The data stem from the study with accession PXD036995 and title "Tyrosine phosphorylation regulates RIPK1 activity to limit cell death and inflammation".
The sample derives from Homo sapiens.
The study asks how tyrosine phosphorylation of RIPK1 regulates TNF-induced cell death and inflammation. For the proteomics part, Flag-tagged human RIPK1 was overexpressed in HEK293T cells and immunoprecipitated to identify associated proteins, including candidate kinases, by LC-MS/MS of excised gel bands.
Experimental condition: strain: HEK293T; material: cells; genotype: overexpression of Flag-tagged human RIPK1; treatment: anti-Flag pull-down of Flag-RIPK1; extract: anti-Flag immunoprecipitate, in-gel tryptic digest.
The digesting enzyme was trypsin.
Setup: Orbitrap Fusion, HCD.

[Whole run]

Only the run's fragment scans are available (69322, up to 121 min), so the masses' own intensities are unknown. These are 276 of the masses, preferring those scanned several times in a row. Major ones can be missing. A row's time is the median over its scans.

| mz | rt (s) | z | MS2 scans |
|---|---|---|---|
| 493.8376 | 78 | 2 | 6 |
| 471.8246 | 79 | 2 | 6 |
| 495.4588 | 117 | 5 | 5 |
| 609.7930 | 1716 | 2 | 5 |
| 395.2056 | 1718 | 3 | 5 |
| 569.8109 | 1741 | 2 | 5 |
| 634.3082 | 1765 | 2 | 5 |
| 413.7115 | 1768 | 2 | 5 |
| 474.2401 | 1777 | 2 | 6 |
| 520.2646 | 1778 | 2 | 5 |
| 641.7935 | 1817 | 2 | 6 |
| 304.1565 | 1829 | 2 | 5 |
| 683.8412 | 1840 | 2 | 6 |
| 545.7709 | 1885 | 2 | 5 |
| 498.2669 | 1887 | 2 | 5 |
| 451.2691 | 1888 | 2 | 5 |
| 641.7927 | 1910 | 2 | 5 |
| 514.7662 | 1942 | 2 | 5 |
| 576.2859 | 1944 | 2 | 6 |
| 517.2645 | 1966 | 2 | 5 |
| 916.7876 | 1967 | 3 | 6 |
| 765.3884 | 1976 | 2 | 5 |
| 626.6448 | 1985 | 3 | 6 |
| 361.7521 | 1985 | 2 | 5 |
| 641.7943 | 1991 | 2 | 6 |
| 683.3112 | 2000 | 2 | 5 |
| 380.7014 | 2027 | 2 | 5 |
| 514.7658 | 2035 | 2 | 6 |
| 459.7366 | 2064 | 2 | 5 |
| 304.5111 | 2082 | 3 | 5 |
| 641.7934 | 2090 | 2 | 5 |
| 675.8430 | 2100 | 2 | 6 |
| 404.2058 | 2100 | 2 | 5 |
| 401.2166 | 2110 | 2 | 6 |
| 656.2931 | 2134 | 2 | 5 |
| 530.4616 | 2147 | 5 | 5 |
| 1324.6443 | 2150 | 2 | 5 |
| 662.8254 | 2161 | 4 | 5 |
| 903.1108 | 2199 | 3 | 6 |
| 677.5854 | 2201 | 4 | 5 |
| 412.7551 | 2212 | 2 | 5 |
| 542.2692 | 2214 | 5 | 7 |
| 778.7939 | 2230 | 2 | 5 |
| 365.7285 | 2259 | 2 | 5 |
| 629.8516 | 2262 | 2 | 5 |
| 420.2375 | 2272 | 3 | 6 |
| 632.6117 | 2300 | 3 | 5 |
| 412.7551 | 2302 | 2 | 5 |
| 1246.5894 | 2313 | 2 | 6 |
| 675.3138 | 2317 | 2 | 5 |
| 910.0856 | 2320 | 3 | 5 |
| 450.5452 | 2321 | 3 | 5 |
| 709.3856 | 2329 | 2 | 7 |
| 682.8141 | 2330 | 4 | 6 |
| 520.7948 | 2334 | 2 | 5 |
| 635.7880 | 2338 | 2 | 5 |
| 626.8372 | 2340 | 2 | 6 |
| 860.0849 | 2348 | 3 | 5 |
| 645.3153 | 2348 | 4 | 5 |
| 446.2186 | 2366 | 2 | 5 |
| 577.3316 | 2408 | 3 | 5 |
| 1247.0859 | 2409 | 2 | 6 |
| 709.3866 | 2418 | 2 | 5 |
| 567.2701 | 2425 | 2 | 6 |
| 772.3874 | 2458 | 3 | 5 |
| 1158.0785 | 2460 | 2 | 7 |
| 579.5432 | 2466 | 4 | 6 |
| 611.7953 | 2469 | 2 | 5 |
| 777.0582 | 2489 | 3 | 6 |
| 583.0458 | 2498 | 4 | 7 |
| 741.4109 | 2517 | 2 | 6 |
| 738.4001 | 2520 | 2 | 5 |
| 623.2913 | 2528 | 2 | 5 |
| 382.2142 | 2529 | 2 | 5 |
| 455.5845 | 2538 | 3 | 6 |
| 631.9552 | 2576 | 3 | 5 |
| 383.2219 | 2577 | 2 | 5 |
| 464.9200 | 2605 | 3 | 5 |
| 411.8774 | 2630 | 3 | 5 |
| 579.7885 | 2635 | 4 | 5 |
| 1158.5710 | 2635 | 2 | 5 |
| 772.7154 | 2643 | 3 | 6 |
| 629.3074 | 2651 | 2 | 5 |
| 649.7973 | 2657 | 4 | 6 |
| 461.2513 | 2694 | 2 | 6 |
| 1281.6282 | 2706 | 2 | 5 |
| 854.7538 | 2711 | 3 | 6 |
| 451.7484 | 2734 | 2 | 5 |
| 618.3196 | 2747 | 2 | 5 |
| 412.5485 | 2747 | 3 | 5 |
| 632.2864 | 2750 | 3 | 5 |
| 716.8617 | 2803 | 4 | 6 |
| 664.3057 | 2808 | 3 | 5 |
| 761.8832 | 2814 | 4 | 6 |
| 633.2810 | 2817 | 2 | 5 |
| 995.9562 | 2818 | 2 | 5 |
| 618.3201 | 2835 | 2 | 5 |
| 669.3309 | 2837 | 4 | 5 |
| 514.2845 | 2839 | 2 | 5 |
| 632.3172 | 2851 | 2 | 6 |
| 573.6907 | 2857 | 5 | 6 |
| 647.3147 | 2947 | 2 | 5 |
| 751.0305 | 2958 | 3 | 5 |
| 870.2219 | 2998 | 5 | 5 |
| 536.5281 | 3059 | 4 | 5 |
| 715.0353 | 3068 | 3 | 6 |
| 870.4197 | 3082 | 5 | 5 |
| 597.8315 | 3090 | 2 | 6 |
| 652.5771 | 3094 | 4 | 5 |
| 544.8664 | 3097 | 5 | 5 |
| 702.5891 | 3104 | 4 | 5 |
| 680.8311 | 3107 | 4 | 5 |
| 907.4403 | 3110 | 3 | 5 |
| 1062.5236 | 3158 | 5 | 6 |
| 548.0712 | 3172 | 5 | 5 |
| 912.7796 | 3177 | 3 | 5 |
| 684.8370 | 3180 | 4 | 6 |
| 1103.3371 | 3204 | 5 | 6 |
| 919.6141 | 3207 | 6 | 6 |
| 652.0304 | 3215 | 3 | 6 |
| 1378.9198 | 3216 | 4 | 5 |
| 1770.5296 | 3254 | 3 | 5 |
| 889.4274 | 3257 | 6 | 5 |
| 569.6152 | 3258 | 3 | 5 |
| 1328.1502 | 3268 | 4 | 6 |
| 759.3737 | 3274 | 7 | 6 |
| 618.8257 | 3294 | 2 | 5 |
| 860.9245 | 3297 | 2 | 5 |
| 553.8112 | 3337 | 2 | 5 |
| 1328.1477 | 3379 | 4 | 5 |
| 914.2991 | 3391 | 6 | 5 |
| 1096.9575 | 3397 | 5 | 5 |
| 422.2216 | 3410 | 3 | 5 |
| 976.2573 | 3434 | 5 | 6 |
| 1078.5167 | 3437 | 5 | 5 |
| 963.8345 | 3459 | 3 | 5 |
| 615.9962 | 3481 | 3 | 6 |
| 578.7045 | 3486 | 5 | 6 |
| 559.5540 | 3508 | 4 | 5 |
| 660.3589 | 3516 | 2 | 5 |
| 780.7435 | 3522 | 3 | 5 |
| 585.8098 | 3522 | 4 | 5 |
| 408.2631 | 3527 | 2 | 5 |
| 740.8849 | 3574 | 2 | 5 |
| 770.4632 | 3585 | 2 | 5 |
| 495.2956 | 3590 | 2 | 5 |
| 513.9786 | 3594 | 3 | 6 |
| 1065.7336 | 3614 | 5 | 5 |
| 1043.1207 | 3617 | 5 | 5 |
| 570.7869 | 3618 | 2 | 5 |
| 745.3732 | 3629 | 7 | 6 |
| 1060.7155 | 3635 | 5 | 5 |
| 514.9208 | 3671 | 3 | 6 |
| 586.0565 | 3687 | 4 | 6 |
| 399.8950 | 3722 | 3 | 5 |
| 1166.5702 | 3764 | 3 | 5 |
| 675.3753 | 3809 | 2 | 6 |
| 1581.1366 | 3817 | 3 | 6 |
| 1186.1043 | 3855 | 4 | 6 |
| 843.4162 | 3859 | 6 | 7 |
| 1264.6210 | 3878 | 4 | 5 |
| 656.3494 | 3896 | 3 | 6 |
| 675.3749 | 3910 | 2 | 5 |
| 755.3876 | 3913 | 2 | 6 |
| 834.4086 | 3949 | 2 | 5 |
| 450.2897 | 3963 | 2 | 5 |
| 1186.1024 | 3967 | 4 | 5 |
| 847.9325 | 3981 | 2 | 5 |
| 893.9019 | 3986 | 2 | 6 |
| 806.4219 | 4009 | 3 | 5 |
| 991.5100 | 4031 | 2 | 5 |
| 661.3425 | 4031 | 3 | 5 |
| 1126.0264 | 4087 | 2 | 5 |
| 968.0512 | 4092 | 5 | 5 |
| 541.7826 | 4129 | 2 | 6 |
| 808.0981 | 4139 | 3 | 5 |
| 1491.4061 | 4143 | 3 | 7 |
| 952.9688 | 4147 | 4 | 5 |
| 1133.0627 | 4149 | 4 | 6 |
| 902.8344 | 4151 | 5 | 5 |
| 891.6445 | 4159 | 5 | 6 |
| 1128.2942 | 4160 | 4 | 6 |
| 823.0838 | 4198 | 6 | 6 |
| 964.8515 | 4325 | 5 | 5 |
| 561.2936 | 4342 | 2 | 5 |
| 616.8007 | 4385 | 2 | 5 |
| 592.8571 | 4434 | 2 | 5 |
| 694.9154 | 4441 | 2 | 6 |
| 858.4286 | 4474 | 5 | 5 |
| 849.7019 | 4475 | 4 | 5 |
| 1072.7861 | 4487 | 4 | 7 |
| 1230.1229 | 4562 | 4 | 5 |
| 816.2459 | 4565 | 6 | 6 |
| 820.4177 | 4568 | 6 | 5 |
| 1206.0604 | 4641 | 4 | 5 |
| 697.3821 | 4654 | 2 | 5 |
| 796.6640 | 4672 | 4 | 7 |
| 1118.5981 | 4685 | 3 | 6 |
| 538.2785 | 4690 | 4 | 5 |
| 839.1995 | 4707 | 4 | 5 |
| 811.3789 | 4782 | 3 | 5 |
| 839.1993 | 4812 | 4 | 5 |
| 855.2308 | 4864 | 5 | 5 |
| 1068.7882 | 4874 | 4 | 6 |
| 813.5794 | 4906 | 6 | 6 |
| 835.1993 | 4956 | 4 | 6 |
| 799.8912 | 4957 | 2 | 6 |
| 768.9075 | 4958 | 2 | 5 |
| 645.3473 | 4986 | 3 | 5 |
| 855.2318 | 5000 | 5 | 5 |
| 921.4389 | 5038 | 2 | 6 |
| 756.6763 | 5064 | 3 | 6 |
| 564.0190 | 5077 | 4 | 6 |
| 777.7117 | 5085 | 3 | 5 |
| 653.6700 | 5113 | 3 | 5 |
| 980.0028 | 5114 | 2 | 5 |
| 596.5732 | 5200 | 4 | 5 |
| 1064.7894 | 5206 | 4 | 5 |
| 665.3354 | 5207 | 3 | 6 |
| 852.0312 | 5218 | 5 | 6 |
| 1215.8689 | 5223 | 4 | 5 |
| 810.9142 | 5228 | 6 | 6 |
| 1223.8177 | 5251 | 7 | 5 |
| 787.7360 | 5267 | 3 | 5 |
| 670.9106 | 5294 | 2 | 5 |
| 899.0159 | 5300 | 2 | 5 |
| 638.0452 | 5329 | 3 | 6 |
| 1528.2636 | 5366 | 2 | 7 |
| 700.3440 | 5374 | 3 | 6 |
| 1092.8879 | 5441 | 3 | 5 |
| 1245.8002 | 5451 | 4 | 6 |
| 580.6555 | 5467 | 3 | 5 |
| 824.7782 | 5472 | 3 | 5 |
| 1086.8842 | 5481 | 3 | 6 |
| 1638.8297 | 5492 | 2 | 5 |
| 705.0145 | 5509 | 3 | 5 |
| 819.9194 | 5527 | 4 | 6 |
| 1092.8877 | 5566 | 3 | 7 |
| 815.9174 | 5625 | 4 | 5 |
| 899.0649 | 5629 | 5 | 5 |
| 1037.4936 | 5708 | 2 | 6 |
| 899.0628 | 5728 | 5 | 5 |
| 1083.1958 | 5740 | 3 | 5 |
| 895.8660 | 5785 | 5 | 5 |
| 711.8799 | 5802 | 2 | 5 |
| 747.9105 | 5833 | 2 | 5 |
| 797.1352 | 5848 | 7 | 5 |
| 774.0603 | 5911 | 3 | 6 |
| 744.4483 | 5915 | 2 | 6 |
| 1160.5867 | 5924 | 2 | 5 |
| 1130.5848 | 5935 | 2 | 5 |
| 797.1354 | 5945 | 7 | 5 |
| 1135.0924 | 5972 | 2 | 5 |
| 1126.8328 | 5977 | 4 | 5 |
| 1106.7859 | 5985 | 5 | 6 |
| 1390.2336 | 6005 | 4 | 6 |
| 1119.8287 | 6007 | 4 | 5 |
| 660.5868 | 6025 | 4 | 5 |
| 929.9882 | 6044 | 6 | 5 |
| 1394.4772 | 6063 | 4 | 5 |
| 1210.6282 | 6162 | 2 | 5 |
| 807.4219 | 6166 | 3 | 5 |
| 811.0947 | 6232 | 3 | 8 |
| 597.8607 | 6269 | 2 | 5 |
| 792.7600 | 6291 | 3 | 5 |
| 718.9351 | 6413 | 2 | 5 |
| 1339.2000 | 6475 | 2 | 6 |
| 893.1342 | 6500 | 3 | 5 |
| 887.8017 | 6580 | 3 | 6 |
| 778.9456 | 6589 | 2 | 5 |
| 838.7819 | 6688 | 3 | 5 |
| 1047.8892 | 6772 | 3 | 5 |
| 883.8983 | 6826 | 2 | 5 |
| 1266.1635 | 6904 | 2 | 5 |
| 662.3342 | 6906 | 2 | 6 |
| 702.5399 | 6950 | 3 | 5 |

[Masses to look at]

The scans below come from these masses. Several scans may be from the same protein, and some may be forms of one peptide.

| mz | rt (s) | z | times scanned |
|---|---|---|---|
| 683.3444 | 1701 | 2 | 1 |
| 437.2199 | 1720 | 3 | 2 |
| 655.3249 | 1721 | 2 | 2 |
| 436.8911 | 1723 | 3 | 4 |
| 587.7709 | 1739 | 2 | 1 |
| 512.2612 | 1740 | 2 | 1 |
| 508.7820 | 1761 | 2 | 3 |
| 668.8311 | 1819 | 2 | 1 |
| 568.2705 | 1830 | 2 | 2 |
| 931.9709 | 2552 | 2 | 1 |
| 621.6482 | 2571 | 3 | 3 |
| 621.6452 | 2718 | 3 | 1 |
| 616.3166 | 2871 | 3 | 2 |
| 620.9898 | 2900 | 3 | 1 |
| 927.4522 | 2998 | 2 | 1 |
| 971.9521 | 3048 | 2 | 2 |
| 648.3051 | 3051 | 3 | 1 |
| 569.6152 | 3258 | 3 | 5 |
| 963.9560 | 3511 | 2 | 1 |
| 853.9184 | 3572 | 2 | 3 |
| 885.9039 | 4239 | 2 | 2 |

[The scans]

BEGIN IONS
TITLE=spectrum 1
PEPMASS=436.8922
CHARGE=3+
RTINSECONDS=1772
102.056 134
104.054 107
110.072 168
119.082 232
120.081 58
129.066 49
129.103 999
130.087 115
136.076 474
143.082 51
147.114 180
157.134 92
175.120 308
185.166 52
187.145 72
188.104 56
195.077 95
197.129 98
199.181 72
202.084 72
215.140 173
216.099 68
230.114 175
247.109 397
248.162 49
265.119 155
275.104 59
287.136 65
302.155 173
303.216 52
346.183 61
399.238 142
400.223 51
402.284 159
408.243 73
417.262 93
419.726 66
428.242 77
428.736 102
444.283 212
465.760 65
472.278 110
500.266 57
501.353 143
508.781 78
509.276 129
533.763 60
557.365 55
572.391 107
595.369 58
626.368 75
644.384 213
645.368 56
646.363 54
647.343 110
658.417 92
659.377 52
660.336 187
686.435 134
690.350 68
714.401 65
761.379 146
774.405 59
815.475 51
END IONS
Ranking:
  EYSNENAVVKR	99%
Explained peaks: 136.076 -> imm(Y); 175.120 -> y1; 402.284 -> y3; 265.119 -> a2; 501.353 -> y4; 399.238 -> y7-H2O 2+; 102.056 -> a1; 686.435 -> y6; 572.391 -> y5; 508.781 -> y9 2+; 408.243 -> y7 2+; 275.104 -> b2-H2O; 500.266 -> y9-NH3 2+; 303.216 -> y2; 815.475 -> y7

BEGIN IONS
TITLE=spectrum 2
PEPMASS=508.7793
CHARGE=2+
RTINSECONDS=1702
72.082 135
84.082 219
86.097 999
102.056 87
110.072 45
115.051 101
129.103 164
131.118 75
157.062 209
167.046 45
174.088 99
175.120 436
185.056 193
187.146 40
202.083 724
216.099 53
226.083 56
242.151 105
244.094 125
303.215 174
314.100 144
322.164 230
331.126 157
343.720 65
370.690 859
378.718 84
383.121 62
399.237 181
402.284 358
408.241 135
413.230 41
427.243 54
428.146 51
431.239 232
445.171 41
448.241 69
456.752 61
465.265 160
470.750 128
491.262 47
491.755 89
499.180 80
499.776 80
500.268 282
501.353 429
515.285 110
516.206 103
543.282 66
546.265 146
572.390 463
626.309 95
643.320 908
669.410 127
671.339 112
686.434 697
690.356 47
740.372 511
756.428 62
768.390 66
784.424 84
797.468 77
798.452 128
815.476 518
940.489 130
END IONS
Relative to scan 1, this peptide measures about 292.11 Da lighter. The peaks in common include scan 1's y1, y2, y3, y4, y5, y6, y7 and y7 2+.
Ranking:
  SNENAVVKR	99%
Explained peaks: 202.083 -> b2; 686.434 -> y6; 815.476 -> y7; 572.390 -> y5; 175.120 -> y1; 501.353 -> y4; 402.284 -> y3; 500.268 -> precursor-NH3 2+; 84.082 -> imm(K-NH3); 185.056 -> b2-NH3; 399.237 -> y7-H2O 2+; 303.215 -> y2; 465.265 -> y8 2+; 331.126 -> b3; 314.100 -> b3-NH3; 72.082 -> imm(V); 408.241 -> y7 2+; 798.452 -> y7-NH3; 669.410 -> y6-NH3; 244.094 -> internal NE; 516.206 -> b5; 174.088 -> a2; 102.056 -> imm(E); 499.776 -> precursor-H2O 2+; 499.180 -> b5-NH3; 797.468 -> y7-H2O; 343.720 -> y6 2+; 456.752 -> y8-NH3 2+; 226.083 -> internal NE-H2O; 216.099 -> internal NE-CO; 428.146 -> b4-NH3; 445.171 -> b4

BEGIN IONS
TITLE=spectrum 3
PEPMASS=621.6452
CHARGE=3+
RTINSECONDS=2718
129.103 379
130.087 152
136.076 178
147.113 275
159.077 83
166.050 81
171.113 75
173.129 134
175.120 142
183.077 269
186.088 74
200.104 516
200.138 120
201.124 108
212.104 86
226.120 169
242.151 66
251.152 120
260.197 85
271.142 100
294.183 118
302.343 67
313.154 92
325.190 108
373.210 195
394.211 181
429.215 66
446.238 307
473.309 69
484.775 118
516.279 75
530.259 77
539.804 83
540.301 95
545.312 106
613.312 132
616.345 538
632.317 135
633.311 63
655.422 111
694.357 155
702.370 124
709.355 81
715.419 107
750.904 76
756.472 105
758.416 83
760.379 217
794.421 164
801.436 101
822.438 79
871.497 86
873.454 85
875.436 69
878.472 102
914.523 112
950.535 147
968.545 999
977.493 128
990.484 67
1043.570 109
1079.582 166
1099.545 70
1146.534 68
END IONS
Ranking:
  RM(+15.99)QSLQLDC(+57.02)VAVPSSR	99%
Explained peaks: 616.345 -> y6; 446.238 -> y4; 760.379 -> b6; 175.120 -> y1; 632.317 -> b5; 715.419 -> y7; 545.312 -> y5; 873.454 -> b7; 709.355 -> b12 2+; 875.436 -> y8; 990.484 -> y9; 429.215 -> y4-NH3

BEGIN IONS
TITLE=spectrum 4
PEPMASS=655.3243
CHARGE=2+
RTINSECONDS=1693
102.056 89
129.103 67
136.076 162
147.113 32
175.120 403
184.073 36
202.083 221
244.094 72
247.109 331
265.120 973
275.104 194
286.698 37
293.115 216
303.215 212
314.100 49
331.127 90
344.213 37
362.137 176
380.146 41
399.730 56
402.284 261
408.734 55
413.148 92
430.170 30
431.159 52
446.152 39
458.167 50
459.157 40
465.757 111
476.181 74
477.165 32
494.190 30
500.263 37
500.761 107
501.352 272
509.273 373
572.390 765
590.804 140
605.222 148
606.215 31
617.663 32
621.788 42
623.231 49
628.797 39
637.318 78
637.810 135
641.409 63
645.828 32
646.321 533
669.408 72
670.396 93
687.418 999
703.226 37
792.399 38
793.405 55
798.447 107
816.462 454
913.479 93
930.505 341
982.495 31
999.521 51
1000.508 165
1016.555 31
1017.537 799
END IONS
Against scan 1, the neutral mass is about 0.98 Da heavier. The peaks in common include that scan's y1, y2, y3, y4 and y5. Moved by the same mass, divided by the ion's charge: that scan's y6 to 687.418, y7 to 816.462, y7 2+ to 408.734, y9 2+ to 509.273.
Ranking:
  EYSNEN(+0.98)AVVKR	99%
Explained peaks: 687.418 -> y6; 265.120 -> a2; 1017.537 -> y9; 572.390 -> y5; 646.321 -> precursor-H2O 2+; 816.462 -> y7; 175.120 -> y1; 509.273 -> y9 2+; 930.505 -> y8; 501.352 -> y4; 402.284 -> y3; 202.083 -> internal SN; 293.115 -> b2; 303.215 -> y2; 275.104 -> b2-H2O; 362.137 -> b3-H2O; 1000.508 -> y9-NH3; 136.076 -> imm(Y); 605.222 -> b5-H2O; 590.804 -> y10 2+; 465.757 -> y8 2+; 500.761 -> y9-NH3 2+; 798.447 -> y7-H2O; 670.396 -> y6-NH3; 913.479 -> y8-NH3; 331.127 -> internal SNE; 102.056 -> a1; 476.181 -> b4-H2O; 244.094 -> internal NE; 399.730 -> y7-H2O 2+; 408.734 -> y7 2+; 999.521 -> y9-H2O; 623.231 -> b5; 380.146 -> b3; 446.152 -> internal SNEN(+0.98); 344.213 -> y6 2+; 500.263 -> y9-H2O 2+; 286.698 -> y5 2+; 184.073 -> internal SN-H2O; 477.165 -> b4-NH3; 494.190 -> b4

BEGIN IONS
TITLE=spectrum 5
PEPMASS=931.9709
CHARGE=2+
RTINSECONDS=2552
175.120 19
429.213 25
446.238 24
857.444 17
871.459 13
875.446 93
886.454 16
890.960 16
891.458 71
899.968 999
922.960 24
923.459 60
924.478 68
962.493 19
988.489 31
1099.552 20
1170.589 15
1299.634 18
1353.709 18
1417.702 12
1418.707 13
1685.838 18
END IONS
Same neutral mass as scan 3, at another charge, but 3 min earlier. The peaks in common include that scan's y1, y4 and y8.
Ranking:
  RM(+15.99)QSLQLDC(+57.02)VAVPSSR	60%
  other	40%
Explained peaks: 899.968 -> precursor-CH4SO 2+; 875.446 -> y8; 923.459 -> precursor-NH3 2+; 988.489 -> b8; 429.213 -> y4-NH3; 446.238 -> y4; 922.960 -> precursor-H2O 2+; 175.120 -> y1; 1353.709 -> b12-CH4SO; 857.444 -> y8-H2O; 1418.707 -> b12 M+1; 1417.702 -> b12

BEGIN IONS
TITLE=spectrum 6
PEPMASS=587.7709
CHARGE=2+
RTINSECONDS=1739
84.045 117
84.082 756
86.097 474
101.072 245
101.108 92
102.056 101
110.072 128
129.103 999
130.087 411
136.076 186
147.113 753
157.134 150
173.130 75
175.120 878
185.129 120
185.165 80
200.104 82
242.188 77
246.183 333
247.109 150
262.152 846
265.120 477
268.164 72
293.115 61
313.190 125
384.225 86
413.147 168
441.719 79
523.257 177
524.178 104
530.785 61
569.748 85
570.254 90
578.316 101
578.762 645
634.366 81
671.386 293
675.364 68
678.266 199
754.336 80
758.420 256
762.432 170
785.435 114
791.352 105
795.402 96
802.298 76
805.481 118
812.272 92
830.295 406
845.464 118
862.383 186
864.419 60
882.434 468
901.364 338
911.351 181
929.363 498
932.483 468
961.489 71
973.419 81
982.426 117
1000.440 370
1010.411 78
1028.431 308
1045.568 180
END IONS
Against scan 4, this peptide measures about 135.11 Da lighter. Shared peaks include scan 4's b2. Moved by the same mass, divided by the ion's charge: scan 4's y8 to 795.402 (y7 here), y9 to 882.434 (y8 here), y9 2+ to 441.719 (y8 2+ here), y10 2+ to 523.257 (y9 2+ here).
Ranking:
  EYSNENAVVK + a sodium ion in place of a proton (+21.982 Da) (site open)	90%
Explained peaks: 129.103 -> y1-H2O; 84.082 -> imm(K-NH3); 147.113 -> y1; 578.762 -> precursor-H2O 2+; 929.363 -> b8; 265.120 -> a2; 882.434 -> y8; 130.087 -> y1-NH3; 830.295 -> b7; 1000.440 -> a9; 246.183 -> y2; 1028.431 -> b9; 136.076 -> imm(Y); 911.351 -> b8-H2O; 523.257 -> y9 2+; 84.045 -> imm(E-H2O); 102.056 -> a1; 795.402 -> y7; 101.108 -> imm(K); 384.225 -> internal NAVV; 441.719 -> y8 2+; 1010.411 -> b9-H2O; 802.298 -> a7; 293.115 -> b2; 864.419 -> y8-H2O

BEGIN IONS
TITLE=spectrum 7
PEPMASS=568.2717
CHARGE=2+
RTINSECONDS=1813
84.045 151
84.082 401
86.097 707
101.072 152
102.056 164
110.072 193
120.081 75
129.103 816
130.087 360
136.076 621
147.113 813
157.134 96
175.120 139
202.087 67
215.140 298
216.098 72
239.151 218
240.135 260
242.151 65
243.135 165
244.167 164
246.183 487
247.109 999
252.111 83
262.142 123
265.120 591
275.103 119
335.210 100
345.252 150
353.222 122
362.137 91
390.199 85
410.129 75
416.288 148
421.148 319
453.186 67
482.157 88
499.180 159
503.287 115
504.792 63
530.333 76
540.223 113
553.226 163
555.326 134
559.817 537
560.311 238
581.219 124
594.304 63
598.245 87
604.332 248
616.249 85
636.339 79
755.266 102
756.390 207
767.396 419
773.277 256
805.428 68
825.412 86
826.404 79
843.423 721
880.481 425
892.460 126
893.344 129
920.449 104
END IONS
Compared with scan 6, the neutral mass is about 39.00 Da lighter. Shared peaks include that scan's y1 and y2. Shifted by that mass: scan 6's y7 to 756.390, y8 to 843.423.
Ranking:
  EYSN(-17.03)ENAVVK	70%
  EYSNEN(-17.03)AVVK	5%
  other	25%
The site of the modification is ambiguous.
Explained peaks under the best match: 129.103 -> y1-H2O; 147.113 -> y1; 843.423 -> y8; 136.076 -> imm(Y); 265.120 -> a2; 246.183 -> y2; 84.082 -> imm(K-NH3); 130.087 -> y1-NH3; 773.277 -> b7-H2O; 756.390 -> y7; 102.056 -> a1; 84.045 -> imm(E-H2O); 345.252 -> y3; 416.288 -> y4; 275.103 -> b2-H2O; 362.137 -> b3-H2O; 825.412 -> y8-H2O; 826.404 -> y8-NH3; 530.333 -> y5

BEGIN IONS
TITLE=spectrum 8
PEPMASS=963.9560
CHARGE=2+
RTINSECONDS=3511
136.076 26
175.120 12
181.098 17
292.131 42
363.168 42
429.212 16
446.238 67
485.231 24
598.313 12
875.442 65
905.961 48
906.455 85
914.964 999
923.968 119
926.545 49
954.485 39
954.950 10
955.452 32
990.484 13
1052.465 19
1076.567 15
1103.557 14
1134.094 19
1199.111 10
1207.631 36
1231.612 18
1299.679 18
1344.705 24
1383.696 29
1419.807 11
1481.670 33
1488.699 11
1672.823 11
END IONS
Against scan 3, this peptide measures about 63.98 Da heavier. Shared peaks include scan 3's y1, y4 and y8.
Ranking:
  RMQS(+79.97)LQLDC(+57.02)VAVPSSR	95%
Explained peaks: 914.964 -> precursor-H3PO4 2+; 446.238 -> y4; 875.442 -> y8; 954.485 -> b8-H3PO4; 1481.670 -> b12; 1383.696 -> b12-H3PO4; 485.231 -> b4-H3PO4; 1344.705 -> y12; 1052.465 -> b8; 1231.612 -> y11; 429.212 -> y4-NH3; 1103.557 -> y10; 175.120 -> y1; 598.313 -> b5-H3PO4; 1672.823 -> y15-H3PO4; 954.950 -> precursor-H2O 2+

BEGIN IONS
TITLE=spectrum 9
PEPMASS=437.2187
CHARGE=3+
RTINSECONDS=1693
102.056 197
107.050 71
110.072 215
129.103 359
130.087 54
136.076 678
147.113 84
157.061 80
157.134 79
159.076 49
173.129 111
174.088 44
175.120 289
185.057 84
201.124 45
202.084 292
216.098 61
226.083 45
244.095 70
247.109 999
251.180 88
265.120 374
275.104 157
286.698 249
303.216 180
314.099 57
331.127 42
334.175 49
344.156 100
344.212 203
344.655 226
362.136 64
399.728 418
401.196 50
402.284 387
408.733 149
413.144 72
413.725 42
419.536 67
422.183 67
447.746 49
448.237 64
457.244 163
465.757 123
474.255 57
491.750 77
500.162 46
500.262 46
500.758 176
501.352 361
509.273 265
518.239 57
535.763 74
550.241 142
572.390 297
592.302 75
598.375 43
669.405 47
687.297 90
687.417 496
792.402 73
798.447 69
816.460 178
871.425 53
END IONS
The same neutral mass as scan 4, in a different charge state and at about the same time. Shared peaks include scan 4's y5, y5 2+, y6, y6 2+, y7, y7 2+, y8 2+ and y9 2+.
Ranking:
  EYSNEN(+0.98)AVVKR	99%
Explained peaks: 136.076 -> imm(Y); 687.417 -> y6; 399.728 -> y7-H2O 2+; 402.284 -> y3; 265.120 -> a2; 501.352 -> y4; 572.390 -> y5; 202.084 -> internal SN; 175.120 -> y1; 509.273 -> y9 2+; 286.698 -> y5 2+; 344.212 -> y6 2+; 102.056 -> a1; 303.216 -> y2; 816.460 -> y7; 500.758 -> y9-NH3 2+; 457.244 -> y8-NH3 2+; 275.104 -> b2-H2O; 408.733 -> y7 2+; 465.757 -> y8 2+; 251.180 -> y4 2+; 244.095 -> internal NE; 798.447 -> y7-H2O; 362.136 -> b3-H2O; 216.098 -> internal NE-CO; 500.262 -> y9-H2O 2+; 226.083 -> internal NE-H2O; 174.088 -> internal SN-CO; 331.127 -> internal SNE

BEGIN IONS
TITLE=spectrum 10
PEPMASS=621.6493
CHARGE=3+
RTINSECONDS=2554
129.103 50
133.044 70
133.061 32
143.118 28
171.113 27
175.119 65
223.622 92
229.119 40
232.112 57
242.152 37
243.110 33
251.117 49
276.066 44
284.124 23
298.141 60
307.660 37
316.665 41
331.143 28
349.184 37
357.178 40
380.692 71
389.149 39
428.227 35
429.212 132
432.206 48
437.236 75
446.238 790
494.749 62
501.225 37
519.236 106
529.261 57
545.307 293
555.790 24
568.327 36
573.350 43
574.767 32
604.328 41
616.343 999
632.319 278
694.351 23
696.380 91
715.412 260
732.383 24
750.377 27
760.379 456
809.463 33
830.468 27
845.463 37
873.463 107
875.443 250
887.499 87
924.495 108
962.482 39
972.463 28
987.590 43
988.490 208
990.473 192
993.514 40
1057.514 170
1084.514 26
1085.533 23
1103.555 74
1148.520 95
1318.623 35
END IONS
Same precursor as scan 3, but 3 min earlier. The peaks in common include that scan's b7, y1, y4, y5, y6, y7, y8 and y9.
Ranking:
  RM(+15.99)QSLQLDC(+57.02)VAVPSSR	99%
Explained peaks: 616.343 -> y6; 446.238 -> y4; 760.379 -> b6; 545.307 -> y5; 632.319 -> b5; 715.412 -> y7; 875.443 -> y8; 988.490 -> b8; 990.473 -> y9; 429.212 -> y4-NH3; 924.495 -> b8-CH4SO; 873.463 -> b7; 519.236 -> b4; 1148.520 -> b9; 223.622 -> y4 2+; 696.380 -> b6-CH4SO; 437.236 -> b7 2+; 1103.555 -> y10; 380.692 -> b6 2+; 133.044 -> imm(C(cam)); 175.119 -> y1; 494.749 -> b8 2+; 251.117 -> b4-H2O 2+; 432.206 -> b3; 276.066 -> internal DC(+57.02); 316.665 -> b5 2+; 604.328 -> a5; 229.119 -> internal LD; 357.178 -> internal QLD; 389.149 -> internal LDC(+57.02); 242.152 -> internal LQ; 845.463 -> a7; 349.184 -> y3; 307.660 -> b5-H2O 2+; 501.225 -> b4-H2O; 428.227 -> y4-H2O; 1318.623 -> b11; 809.463 -> b7-CH4SO; 574.767 -> b9 2+; 972.463 -> y9-H2O; 143.118 -> internal VA-CO; 331.143 -> internal C(+57.02)VA; 171.113 -> internal VA; 732.383 -> a6

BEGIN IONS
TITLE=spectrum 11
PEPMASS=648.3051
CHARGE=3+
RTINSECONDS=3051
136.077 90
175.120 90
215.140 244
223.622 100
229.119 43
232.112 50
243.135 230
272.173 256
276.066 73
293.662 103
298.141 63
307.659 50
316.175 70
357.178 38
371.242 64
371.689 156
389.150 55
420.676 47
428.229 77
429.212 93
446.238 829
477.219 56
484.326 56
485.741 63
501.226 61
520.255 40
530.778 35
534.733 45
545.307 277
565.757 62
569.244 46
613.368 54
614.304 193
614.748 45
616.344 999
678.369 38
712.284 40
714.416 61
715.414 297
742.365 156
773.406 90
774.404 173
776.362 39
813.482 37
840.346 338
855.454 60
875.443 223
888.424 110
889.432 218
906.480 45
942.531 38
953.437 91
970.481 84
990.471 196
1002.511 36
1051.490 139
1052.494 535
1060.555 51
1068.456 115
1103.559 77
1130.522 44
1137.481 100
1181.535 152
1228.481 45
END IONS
Compared with scan 8, this peptide measures about 16.00 Da heavier. The peaks in common include scan 8's y1, y4, y8 and y10. Moved by the same mass: that scan's b8 to 1068.456.
Ranking:
  RM(+15.99)QS(+79.97)LQLDC(+57.02)VAVPSSR	95%
Explained peaks: 616.344 -> y6; 446.238 -> y4; 840.346 -> b6; 715.414 -> y7; 545.307 -> y5; 875.443 -> y8; 889.432 -> b7-CH4SO; 990.471 -> y9; 614.304 -> b5-H3PO4; 742.365 -> b6-H3PO4; 371.689 -> b6-H3PO4 2+; 1068.456 -> b8; 223.622 -> y4 2+; 429.212 -> y4-NH3; 953.437 -> b7; 175.120 -> y1; 970.481 -> b8-H3PO4; 1103.559 -> y10; 428.229 -> y4-H2O; 276.066 -> internal DC(+57.02); 485.741 -> b8-H3PO4 2+; 565.757 -> b9-H3PO4 2+; 501.226 -> b4-H3PO4; 855.454 -> b7-H3PO4; 477.219 -> b7 2+; 389.150 -> internal LDC(+57.02); 307.659 -> b5-H3PO4 2+; 420.676 -> b6 2+; 614.748 -> b9 2+; 1228.481 -> b9; 534.733 -> b8 2+; 1130.522 -> b9-H3PO4; 229.119 -> internal LD; 712.284 -> b5; 357.178 -> internal QLD

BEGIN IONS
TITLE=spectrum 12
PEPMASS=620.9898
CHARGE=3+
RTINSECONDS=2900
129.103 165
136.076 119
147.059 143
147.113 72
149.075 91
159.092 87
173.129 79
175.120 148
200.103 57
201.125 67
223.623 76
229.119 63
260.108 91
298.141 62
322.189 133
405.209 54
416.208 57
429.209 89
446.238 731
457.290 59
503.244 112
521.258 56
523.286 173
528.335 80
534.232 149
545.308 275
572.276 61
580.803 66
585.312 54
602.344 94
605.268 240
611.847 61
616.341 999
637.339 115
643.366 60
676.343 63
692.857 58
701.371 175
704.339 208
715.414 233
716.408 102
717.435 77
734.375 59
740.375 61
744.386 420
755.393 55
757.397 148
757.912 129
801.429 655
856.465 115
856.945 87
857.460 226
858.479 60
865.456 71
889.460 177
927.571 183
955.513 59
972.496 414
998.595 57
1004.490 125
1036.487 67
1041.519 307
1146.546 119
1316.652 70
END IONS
Compared with scan 3, this peptide measures about 1.97 Da lighter. The peaks in common include that scan's y1, y4, y5, y6 and y7.
Ranking:
  RMQSLQLDC(+71.04)VAVPSSR	90%
Explained peaks: 616.341 -> y6; 446.238 -> y4; 744.386 -> b6; 972.496 -> b8; 545.308 -> y5; 715.414 -> y7; 889.460 -> y8; 175.120 -> y1; 1004.490 -> y9; 1146.546 -> b9; 503.244 -> b4; 260.108 -> internal MQ; 429.209 -> y4-NH3; 173.129 -> internal SL-CO; 223.623 -> y4 2+; 1316.652 -> b11; 201.125 -> internal SL; 229.119 -> internal LD; 416.208 -> b3

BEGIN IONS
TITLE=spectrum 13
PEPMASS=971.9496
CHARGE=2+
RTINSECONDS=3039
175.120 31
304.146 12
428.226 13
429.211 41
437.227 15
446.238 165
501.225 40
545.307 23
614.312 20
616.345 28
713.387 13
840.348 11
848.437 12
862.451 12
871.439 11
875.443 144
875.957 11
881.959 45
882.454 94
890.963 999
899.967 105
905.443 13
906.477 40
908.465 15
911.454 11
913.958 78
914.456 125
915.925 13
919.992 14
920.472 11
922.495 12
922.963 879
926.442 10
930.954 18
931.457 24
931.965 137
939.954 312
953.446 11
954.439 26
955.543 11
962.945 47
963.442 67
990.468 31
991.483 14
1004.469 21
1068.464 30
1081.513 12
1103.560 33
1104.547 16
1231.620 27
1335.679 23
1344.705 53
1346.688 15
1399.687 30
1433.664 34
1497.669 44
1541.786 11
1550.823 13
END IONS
Same neutral mass as scan 11, at another charge and at about the same time. The peaks in common include scan 11's b8, y1, y4, y5, y6, y8, y9 and y10.
Ranking:
  RM(+15.99)QS(+79.97)LQLDC(+57.02)VAVPSSR	98%
Explained peaks: 922.963 -> precursor-H3PO4 2+; 939.954 -> precursor-CH4SO 2+; 446.238 -> y4; 875.443 -> y8; 963.442 -> precursor-NH3 2+; 1344.705 -> y12; 962.945 -> precursor-H2O 2+; 1497.669 -> b12; 429.211 -> y4-NH3; 501.225 -> b4-H3PO4; 1433.664 -> b12-CH4SO; 1103.560 -> y10; 990.468 -> y9; 175.120 -> y1; 1068.464 -> b8; 1399.687 -> b12-H3PO4; 616.345 -> y6; 1231.620 -> y11; 545.307 -> y5; 1004.469 -> b8-CH4SO; 614.312 -> b5-H3PO4; 428.226 -> y4-H2O; 304.146 -> b2; 1541.786 -> y14-H3PO4; 840.348 -> b6

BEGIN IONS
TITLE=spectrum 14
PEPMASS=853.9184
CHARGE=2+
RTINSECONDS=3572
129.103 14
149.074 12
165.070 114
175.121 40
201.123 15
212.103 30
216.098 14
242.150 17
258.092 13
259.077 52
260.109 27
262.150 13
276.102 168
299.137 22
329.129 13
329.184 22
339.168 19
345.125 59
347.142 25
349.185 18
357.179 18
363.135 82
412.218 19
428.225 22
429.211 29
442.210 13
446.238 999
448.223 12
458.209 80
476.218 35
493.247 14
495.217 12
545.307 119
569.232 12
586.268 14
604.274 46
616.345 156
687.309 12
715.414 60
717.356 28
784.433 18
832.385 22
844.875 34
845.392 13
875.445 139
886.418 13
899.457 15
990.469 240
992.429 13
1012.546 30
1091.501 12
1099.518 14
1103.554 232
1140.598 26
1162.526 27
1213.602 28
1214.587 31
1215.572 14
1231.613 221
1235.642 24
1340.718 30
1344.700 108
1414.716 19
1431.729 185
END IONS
Relative to scan 3, the neutral mass is about 156.09 Da lighter. The peaks in common include scan 3's y1, y4, y5, y6, y7, y8 and y9. Shifted by that mass: scan 3's b5 to 476.218 (b4 here), b6 to 604.274 (b5 here), b7 to 717.356 (b6 here).
Ranking:
  M(+15.99)QSLQLDC(+57.02)VAVPSSR	99%
Explained peaks: 446.238 -> y4; 990.469 -> y9; 1103.554 -> y10; 1231.613 -> y11; 1431.729 -> y13; 276.102 -> b2; 616.345 -> y6; 875.445 -> y8; 545.307 -> y5; 1344.700 -> y12; 363.135 -> b3; 458.209 -> b4-H2O; 715.414 -> y7; 345.125 -> b3-H2O; 259.077 -> b2-NH3; 604.274 -> b5; 175.121 -> y1; 476.218 -> b4; 1214.587 -> y11-NH3; 212.103 -> b2-CH4SO; 429.211 -> y4-NH3; 1213.602 -> y11-H2O; 717.356 -> b6; 1162.526 -> b10; 260.109 -> internal C(+57.02)V; 832.385 -> b7; 299.137 -> b3-CH4SO; 428.225 -> y4-H2O; 329.184 -> internal QSL; 412.218 -> b4-CH4SO; 1414.716 -> y13-NH3; 349.185 -> y3; 357.179 -> internal QLD; 242.150 -> internal LQ; 201.123 -> internal SL; 216.098 -> internal QS; 586.268 -> b5-H2O; 258.092 -> b2-H2O; 262.150 -> y2; 845.392 -> precursor-NH3 2+; 992.429 -> b8; 448.223 -> a4; 1091.501 -> b9

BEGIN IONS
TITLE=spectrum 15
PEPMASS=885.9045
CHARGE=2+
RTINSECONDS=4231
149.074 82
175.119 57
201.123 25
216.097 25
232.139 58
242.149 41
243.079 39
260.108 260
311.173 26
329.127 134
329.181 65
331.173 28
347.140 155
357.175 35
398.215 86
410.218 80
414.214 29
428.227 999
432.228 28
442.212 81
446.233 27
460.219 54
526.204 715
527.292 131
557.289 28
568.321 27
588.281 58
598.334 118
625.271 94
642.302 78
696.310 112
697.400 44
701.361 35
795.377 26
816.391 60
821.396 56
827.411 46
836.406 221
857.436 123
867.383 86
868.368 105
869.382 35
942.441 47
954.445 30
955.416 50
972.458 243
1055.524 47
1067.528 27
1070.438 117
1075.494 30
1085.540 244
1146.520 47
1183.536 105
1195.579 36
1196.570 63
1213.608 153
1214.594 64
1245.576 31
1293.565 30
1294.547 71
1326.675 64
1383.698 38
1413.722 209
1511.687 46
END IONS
Ranking:
  MQSLQLDC(+57.02)VAVPSS(+79.97)R	65%
  MQSLQLDC(+57.02)VAVPS(+79.97)SR	35%
The site of the modification is ambiguous.
Explained peaks under the best match: 428.227 -> y4-H3PO4; 526.204 -> y4; 260.108 -> b2; 1085.540 -> y10-H3PO4; 972.458 -> y9-H3PO4; 1413.722 -> y13-H3PO4; 347.140 -> b3; 1213.608 -> y11-H3PO4; 329.127 -> b3-H2O; 527.292 -> y5-H3PO4; 857.436 -> y8-H3PO4; 598.334 -> y6-H3PO4; 1070.438 -> y9; 696.310 -> y6; 1183.536 -> y10; 625.271 -> y5; 442.212 -> b4-H2O; 1294.547 -> y11-NH3; 329.181 -> internal QSL; 1326.675 -> y12-H3PO4; 816.391 -> b7; 588.281 -> b5; 175.119 -> y1; 460.219 -> b4; 955.416 -> y8; 1146.520 -> b10; 1511.687 -> y13; 697.400 -> y7-H3PO4; 242.149 -> internal LQ; 243.079 -> b2-NH3; 357.175 -> internal QLD; 701.361 -> b6; 1245.576 -> b11; 1075.494 -> b9; 1293.565 -> y11-H2O; 432.228 -> a4; 331.173 -> y3-H3PO4; 311.173 -> internal QSL-H2O; 795.377 -> y7; 216.097 -> internal QS; 201.123 -> internal SL

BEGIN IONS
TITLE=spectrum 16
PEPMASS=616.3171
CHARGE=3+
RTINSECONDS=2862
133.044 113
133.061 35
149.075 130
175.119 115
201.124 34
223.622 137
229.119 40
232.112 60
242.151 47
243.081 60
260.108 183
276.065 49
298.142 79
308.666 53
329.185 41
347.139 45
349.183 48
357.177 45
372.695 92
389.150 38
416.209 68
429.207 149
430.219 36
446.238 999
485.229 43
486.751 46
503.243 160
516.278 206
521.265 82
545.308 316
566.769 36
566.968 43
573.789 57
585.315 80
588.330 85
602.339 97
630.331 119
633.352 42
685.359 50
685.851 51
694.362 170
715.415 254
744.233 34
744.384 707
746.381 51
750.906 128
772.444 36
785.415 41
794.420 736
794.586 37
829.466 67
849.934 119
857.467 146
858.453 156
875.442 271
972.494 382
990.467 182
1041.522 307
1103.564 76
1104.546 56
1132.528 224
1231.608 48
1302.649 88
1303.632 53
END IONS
Against scan 12, the neutral mass is about 14.02 Da lighter. Shared peaks include that scan's b4, b6, b8, y1, y4, y4 2+, y5 and y7. Moved by the same mass: that scan's b9 to 1132.528, b11 to 1302.649, y8 to 875.442, y9 to 990.467.
Ranking:
  RMQSLQLDC(+57.02)VAVPSSR	99%
Explained peaks: 446.238 -> y4; 744.384 -> b6; 972.494 -> b8; 545.308 -> y5; 875.442 -> y8; 715.415 -> y7; 1132.528 -> b9; 260.108 -> internal MQ; 990.467 -> y9; 503.243 -> b4; 429.207 -> y4-NH3; 857.467 -> b7; 223.622 -> y4 2+; 175.119 -> y1; 133.044 -> imm(C(cam)); 372.695 -> b6 2+; 1302.649 -> b11; 1103.564 -> y10; 416.209 -> b3; 232.112 -> internal MQ-CO; 308.666 -> b5 2+; 276.065 -> internal DC(+57.02); 349.183 -> y3; 1231.608 -> b10; 242.151 -> internal LQ; 486.751 -> b8 2+; 347.139 -> internal MQS; 357.177 -> internal QLD; 485.229 -> b4-H2O; 329.185 -> internal QSL; 229.119 -> internal LD; 389.150 -> internal LDC(+57.02); 566.769 -> b9 2+; 201.124 -> internal SL

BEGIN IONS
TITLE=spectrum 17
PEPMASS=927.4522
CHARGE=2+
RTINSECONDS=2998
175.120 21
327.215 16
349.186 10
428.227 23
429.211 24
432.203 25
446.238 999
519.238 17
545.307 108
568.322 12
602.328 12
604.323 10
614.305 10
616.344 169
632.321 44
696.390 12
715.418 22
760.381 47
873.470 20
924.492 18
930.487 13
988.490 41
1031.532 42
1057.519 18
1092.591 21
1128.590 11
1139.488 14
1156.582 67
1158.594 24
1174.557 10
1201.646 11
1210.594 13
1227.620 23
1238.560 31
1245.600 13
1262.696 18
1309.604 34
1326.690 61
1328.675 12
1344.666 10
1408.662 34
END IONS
Compared with scan 3, this peptide measures about 9.02 Da lighter. The peaks in common include that scan's b5, b6, b7, y1, y4, y5, y6 and y7.
Ranking:
  RM(+15.99)QSLQLDC(+47.98)VAVPSSR	90%
Explained peaks: 446.238 -> y4; 616.344 -> y6; 545.307 -> y5; 760.381 -> b6; 632.321 -> b5; 988.490 -> b8; 1309.604 -> b11; 1408.662 -> b12; 1238.560 -> b10; 432.203 -> b3; 429.211 -> y4-NH3; 428.227 -> y4-H2O; 715.418 -> y7; 175.120 -> y1; 873.470 -> b7; 924.492 -> b8-CH4SO; 519.238 -> b4; 1139.488 -> b9; 1245.600 -> b11-CH4SO; 568.322 -> b5-CH4SO; 1344.666 -> b12-CH4SO; 614.305 -> b5-H2O; 349.186 -> y3; 1174.557 -> b10-CH4SO; 604.323 -> a5

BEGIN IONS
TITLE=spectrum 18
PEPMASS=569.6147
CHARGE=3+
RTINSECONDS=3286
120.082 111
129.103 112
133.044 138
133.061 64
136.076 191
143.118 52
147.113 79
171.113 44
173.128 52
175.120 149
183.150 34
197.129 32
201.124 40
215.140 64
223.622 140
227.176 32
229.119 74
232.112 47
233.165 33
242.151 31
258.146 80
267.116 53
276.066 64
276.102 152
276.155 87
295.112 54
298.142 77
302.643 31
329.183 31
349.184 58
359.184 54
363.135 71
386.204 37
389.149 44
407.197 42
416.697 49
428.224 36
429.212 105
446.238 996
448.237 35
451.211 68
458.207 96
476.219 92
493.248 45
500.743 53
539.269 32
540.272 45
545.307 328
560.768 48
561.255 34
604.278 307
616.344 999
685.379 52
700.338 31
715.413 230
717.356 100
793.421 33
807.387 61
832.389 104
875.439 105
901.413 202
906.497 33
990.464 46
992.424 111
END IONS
Same neutral mass as scan 14, in a different charge state, but 5 min earlier. Shared peaks include that scan's y1, y3, y4, y5, y6, y7, y8 and y9.
Ranking:
  M(+15.99)QSLQLDC(+57.02)VAVPSSR	99%
Explained peaks: 616.344 -> y6; 446.238 -> y4; 545.307 -> y5; 604.278 -> b5; 715.413 -> y7; 276.102 -> b2; 175.120 -> y1; 223.622 -> y4 2+; 133.044 -> imm(C(cam)); 992.424 -> b8; 429.212 -> y4-NH3; 875.439 -> y8; 832.389 -> b7; 717.356 -> b6; 458.207 -> b4-H2O; 476.219 -> b4; 229.119 -> internal LD; 363.135 -> b3; 276.066 -> internal DC(+57.02); 349.184 -> y3; 143.118 -> internal VA-CO; 173.128 -> internal SL-CO; 990.464 -> y9; 171.113 -> internal VA; 389.149 -> internal LDC(+57.02); 201.124 -> internal SL; 428.224 -> y4-H2O; 197.129 -> internal VP; 329.183 -> internal QSL; 242.151 -> internal LQ; 700.338 -> b6-NH3

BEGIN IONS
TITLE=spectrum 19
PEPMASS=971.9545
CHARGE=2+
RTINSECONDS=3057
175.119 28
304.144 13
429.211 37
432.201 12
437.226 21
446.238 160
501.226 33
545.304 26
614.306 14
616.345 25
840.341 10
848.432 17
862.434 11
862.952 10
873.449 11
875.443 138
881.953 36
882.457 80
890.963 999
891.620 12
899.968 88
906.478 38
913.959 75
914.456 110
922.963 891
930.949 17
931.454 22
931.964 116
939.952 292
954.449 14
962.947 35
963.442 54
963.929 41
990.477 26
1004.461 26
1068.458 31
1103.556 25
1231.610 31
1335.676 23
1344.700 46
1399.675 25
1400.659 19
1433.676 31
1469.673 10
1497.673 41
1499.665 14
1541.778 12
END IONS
Same neutral mass as scan 11, in a different charge state and at about the same time. Shared peaks include that scan's b8, y1, y4, y5, y6, y8, y9 and y10.
Ranking:
  RM(+15.99)QS(+79.97)LQLDC(+57.02)VAVPSSR	99%
Explained peaks: 922.963 -> precursor-H3PO4 2+; 939.952 -> precursor-CH4SO 2+; 446.238 -> y4; 875.443 -> y8; 963.442 -> precursor-NH3 2+; 1344.700 -> y12; 1497.673 -> b12; 429.211 -> y4-NH3; 962.947 -> precursor-H2O 2+; 501.226 -> b4-H3PO4; 1231.610 -> y11; 1068.458 -> b8; 175.119 -> y1; 1004.461 -> b8-CH4SO; 545.304 -> y5; 990.477 -> y9; 1103.556 -> y10; 1399.675 -> b12-H3PO4; 616.345 -> y6; 614.306 -> b5-H3PO4; 304.144 -> b2; 432.201 -> b3; 1541.778 -> y14-H3PO4; 840.341 -> b6; 1469.673 -> a12

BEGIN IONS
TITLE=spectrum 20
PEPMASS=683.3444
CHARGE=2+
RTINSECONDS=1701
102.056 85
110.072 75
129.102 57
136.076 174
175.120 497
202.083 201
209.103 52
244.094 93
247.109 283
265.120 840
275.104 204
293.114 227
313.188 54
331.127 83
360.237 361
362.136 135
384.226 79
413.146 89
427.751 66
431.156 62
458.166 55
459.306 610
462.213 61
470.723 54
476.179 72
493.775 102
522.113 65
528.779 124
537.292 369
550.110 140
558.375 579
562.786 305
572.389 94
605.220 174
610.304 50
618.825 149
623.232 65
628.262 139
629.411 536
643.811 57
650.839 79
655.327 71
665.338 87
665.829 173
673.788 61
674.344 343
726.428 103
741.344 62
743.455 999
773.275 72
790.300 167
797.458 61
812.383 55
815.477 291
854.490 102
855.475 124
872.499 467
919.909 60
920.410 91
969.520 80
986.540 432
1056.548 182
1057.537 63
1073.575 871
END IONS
Relative to scan 1, the neutral mass is about 57.02 Da heavier. Recurring here: that scan's y1. Moved by the same mass: that scan's y2 to 360.237, y3 to 459.306, y4 to 558.375, y5 to 629.411, y6 to 743.455.
Ranking:
  EYSNENAVVK(+57.02)R	90%
Explained peaks: 743.455 -> y6; 1073.575 -> y9; 265.120 -> a2; 459.306 -> y3; 558.375 -> y4; 629.411 -> y5; 175.120 -> y1; 872.499 -> y7; 986.540 -> y8; 537.292 -> y9 2+; 360.237 -> y2; 674.344 -> precursor-H2O 2+; 293.114 -> b2; 275.104 -> b2-H2O; 202.083 -> internal SN; 1056.548 -> y9-NH3; 136.076 -> imm(Y); 605.220 -> b5-H2O; 790.300 -> b7-H2O; 618.825 -> y10 2+; 362.136 -> b3-H2O; 528.779 -> y9-NH3 2+; 855.475 -> y7-NH3; 726.428 -> y6-NH3; 493.775 -> y8 2+; 854.490 -> y7-H2O; 244.094 -> internal NE; 102.056 -> a1; 331.127 -> internal SNE; 969.520 -> y8-NH3; 384.226 -> internal NAVV; 476.179 -> b4-H2O; 427.751 -> y7-H2O 2+; 623.232 -> b5; 610.304 -> y10-NH3 2+

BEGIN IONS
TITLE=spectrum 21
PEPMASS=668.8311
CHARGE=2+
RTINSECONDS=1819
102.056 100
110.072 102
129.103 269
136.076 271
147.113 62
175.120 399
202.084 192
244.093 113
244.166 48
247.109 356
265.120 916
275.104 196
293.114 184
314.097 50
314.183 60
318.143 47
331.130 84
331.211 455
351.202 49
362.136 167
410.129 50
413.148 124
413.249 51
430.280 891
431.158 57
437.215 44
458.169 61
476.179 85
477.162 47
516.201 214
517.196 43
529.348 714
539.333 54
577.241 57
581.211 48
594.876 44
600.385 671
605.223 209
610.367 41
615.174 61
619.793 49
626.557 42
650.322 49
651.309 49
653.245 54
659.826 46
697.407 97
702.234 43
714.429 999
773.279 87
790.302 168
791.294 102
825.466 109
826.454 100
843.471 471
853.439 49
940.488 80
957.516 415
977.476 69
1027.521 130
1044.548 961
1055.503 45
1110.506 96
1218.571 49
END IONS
Against scan 1, the neutral mass is about 27.99 Da heavier. The peaks in common include scan 1's y1. Moved by the same mass: that scan's y2 to 331.211, y3 to 430.280, y4 to 529.348, y5 to 600.385, y6 to 714.429.
Ranking:
  EYSNENAVVK(+27.99)R	90%
Explained peaks: 714.429 -> y6; 1044.548 -> y9; 265.120 -> a2; 430.280 -> y3; 529.348 -> y4; 600.385 -> y5; 843.471 -> y7; 331.211 -> y2; 957.516 -> y8; 175.120 -> y1; 136.076 -> imm(Y); 605.223 -> b5-H2O; 275.104 -> b2-H2O; 202.084 -> internal SN; 293.114 -> b2; 790.302 -> b7-H2O; 362.136 -> b3-H2O; 1027.521 -> y9-NH3; 244.093 -> internal NE; 825.466 -> y7-H2O; 791.294 -> b7-NH3; 102.056 -> a1; 826.454 -> y7-NH3; 697.407 -> y6-NH3; 476.179 -> b4-H2O; 940.488 -> y8-NH3; 314.183 -> y2-NH3; 413.249 -> y3-NH3; 477.162 -> b4-NH3; 659.826 -> precursor-H2O 2+

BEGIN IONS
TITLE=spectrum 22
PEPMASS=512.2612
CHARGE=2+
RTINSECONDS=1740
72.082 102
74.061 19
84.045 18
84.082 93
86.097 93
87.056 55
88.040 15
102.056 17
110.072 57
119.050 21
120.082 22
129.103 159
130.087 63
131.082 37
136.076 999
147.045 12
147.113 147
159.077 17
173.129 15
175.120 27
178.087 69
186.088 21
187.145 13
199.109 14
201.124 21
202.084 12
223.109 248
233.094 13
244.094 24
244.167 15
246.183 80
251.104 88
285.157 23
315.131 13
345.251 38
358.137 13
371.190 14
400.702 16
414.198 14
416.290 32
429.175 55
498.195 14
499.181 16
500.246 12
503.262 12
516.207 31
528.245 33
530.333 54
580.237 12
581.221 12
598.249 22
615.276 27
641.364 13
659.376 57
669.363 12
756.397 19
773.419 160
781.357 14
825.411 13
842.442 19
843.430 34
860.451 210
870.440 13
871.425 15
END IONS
Ranking:
  YSNENAVVK	99%
Explained peaks: 136.076 -> imm(Y); 223.109 -> a2; 860.451 -> y8; 773.419 -> y7; 129.103 -> y1-H2O; 147.113 -> y1; 72.082 -> imm(V); 84.082 -> imm(K-NH3); 251.104 -> b2; 246.183 -> y2; 130.087 -> y1-NH3; 659.376 -> y6; 429.175 -> internal NENA; 87.056 -> imm(N); 530.333 -> y5; 345.251 -> y3; 843.430 -> y8-NH3; 416.290 -> y4; 244.094 -> internal NE; 285.157 -> internal NAV; 186.088 -> internal NA; 756.397 -> y7-NH3; 842.442 -> y8-H2O; 84.045 -> imm(E-H2O); 102.056 -> imm(E); 414.198 -> internal ENAV; 641.364 -> y6-H2O; 315.131 -> internal ENA; 358.137 -> internal NEN; 233.094 -> b2-H2O; 503.262 -> precursor-H2O 2+; 202.084 -> internal SN

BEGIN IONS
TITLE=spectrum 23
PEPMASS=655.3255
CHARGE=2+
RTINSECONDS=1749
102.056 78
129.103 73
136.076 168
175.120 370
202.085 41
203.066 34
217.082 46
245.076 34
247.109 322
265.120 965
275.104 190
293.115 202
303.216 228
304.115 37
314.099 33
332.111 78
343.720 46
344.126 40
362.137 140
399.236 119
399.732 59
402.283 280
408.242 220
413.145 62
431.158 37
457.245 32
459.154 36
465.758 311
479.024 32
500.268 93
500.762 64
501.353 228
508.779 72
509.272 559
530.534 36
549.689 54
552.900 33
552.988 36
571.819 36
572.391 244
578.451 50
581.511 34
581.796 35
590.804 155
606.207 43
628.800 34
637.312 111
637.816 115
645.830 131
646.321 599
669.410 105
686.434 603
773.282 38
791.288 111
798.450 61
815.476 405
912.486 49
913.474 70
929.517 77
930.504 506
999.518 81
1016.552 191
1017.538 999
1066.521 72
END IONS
Same neutral mass as scan 9, in a different charge state. A modification may sit on another residue here, which would move the fragments between the two sites. Recurring here: scan 9's y1, y2, y3, y4, y5, y8 2+ and y9 2+.
Ranking:
  EYSN(+0.98)ENAVVKR	99%
Explained peaks: 1017.538 -> y9; 265.120 -> a2; 686.434 -> y6; 646.321 -> precursor-H2O 2+; 509.272 -> y9 2+; 930.504 -> y8; 815.476 -> y7; 175.120 -> y1; 465.758 -> y8 2+; 402.283 -> y3; 572.391 -> y5; 501.353 -> y4; 303.216 -> y2; 408.242 -> y7 2+; 293.115 -> b2; 275.104 -> b2-H2O; 136.076 -> imm(Y); 590.804 -> y10 2+; 362.137 -> b3-H2O; 399.236 -> y7-H2O 2+; 791.288 -> b7-H2O; 669.410 -> y6-NH3; 500.268 -> y9-H2O 2+; 999.518 -> y9-H2O; 102.056 -> a1; 332.111 -> internal SN(+0.98)E; 913.474 -> y8-NH3; 500.762 -> y9-NH3 2+; 798.450 -> y7-NH3; 399.732 -> y7-NH3 2+; 912.486 -> y8-H2O; 343.720 -> y6 2+; 217.082 -> internal N(+0.98)E-CO; 606.207 -> b5-H2O; 581.796 -> y10-H2O 2+; 245.076 -> internal N(+0.98)E; 203.066 -> internal SN(+0.98); 314.099 -> internal SN(+0.98)E-H2O; 457.245 -> y8-NH3 2+

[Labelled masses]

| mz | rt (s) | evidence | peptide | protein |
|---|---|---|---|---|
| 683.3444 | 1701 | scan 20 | EYSNENAVVK(+57.02)R | RIPK1 |
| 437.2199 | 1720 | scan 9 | EYSNEN(+0.98)AVVKR | RIPK1 |
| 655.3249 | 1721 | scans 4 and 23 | EYSN(+0.98)ENAVVKR | RIPK1 |
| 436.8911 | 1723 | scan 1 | EYSNENAVVKR | RIPK1 |
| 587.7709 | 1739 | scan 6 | EYSNENAVVK with a sodium ion in place of a proton (+21.982 Da) (unlocalised) | RIPK1 |
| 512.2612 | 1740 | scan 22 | YSNENAVVK | RIPK1 |
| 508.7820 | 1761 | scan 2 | SNENAVVKR | RIPK1 |
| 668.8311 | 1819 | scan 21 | EYSNENAVVK(+27.99)R | RIPK1 |
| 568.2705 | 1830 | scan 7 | EYSN(-17.03)ENAVVK (uncertain) | RIPK1, if the peptide is right |
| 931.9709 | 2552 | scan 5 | RM(+15.99)QSLQLDC(+57.02)VAVPSSR (uncertain) | RIPK1, if the peptide is right |
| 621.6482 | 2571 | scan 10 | RM(+15.99)QSLQLDC(+57.02)VAVPSSR | RIPK1 |
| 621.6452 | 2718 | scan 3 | RM(+15.99)QSLQLDC(+57.02)VAVPSSR | RIPK1 |
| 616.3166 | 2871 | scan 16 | RMQSLQLDC(+57.02)VAVPSSR | RIPK1 |
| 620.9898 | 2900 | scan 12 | RMQSLQLDC(+71.04)VAVPSSR | RIPK1 |
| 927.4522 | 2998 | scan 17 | RM(+15.99)QSLQLDC(+47.98)VAVPSSR | RIPK1 |
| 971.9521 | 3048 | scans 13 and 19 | RM(+15.99)QS(+79.97)LQLDC(+57.02)VAVPSSR | RIPK1 |
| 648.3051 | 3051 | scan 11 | RM(+15.99)QS(+79.97)LQLDC(+57.02)VAVPSSR | RIPK1 |
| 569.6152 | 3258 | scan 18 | M(+15.99)QSLQLDC(+57.02)VAVPSSR | RIPK1 |
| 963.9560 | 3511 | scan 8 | RMQS(+79.97)LQLDC(+57.02)VAVPSSR | RIPK1 |
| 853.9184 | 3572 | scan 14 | M(+15.99)QSLQLDC(+57.02)VAVPSSR | RIPK1 |
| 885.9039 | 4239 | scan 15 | MQSLQLDC(+57.02)VAVPSS(+79.97)R (site uncertain) | RIPK1 |

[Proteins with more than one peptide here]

- Scans 1, 2, 3, 4, 6, 8, 9, 10, 11, 12, 13, 14, 15, 16, 17, 18, 19, 20, 21, 22 and 23: 6 peptides of Receptor-interacting serine/threonine-protein kinase 1 (RIPK1, Q13546). These scans cover residues 307-332 of its 671 residues. Scans 5 and 7 may belong here too.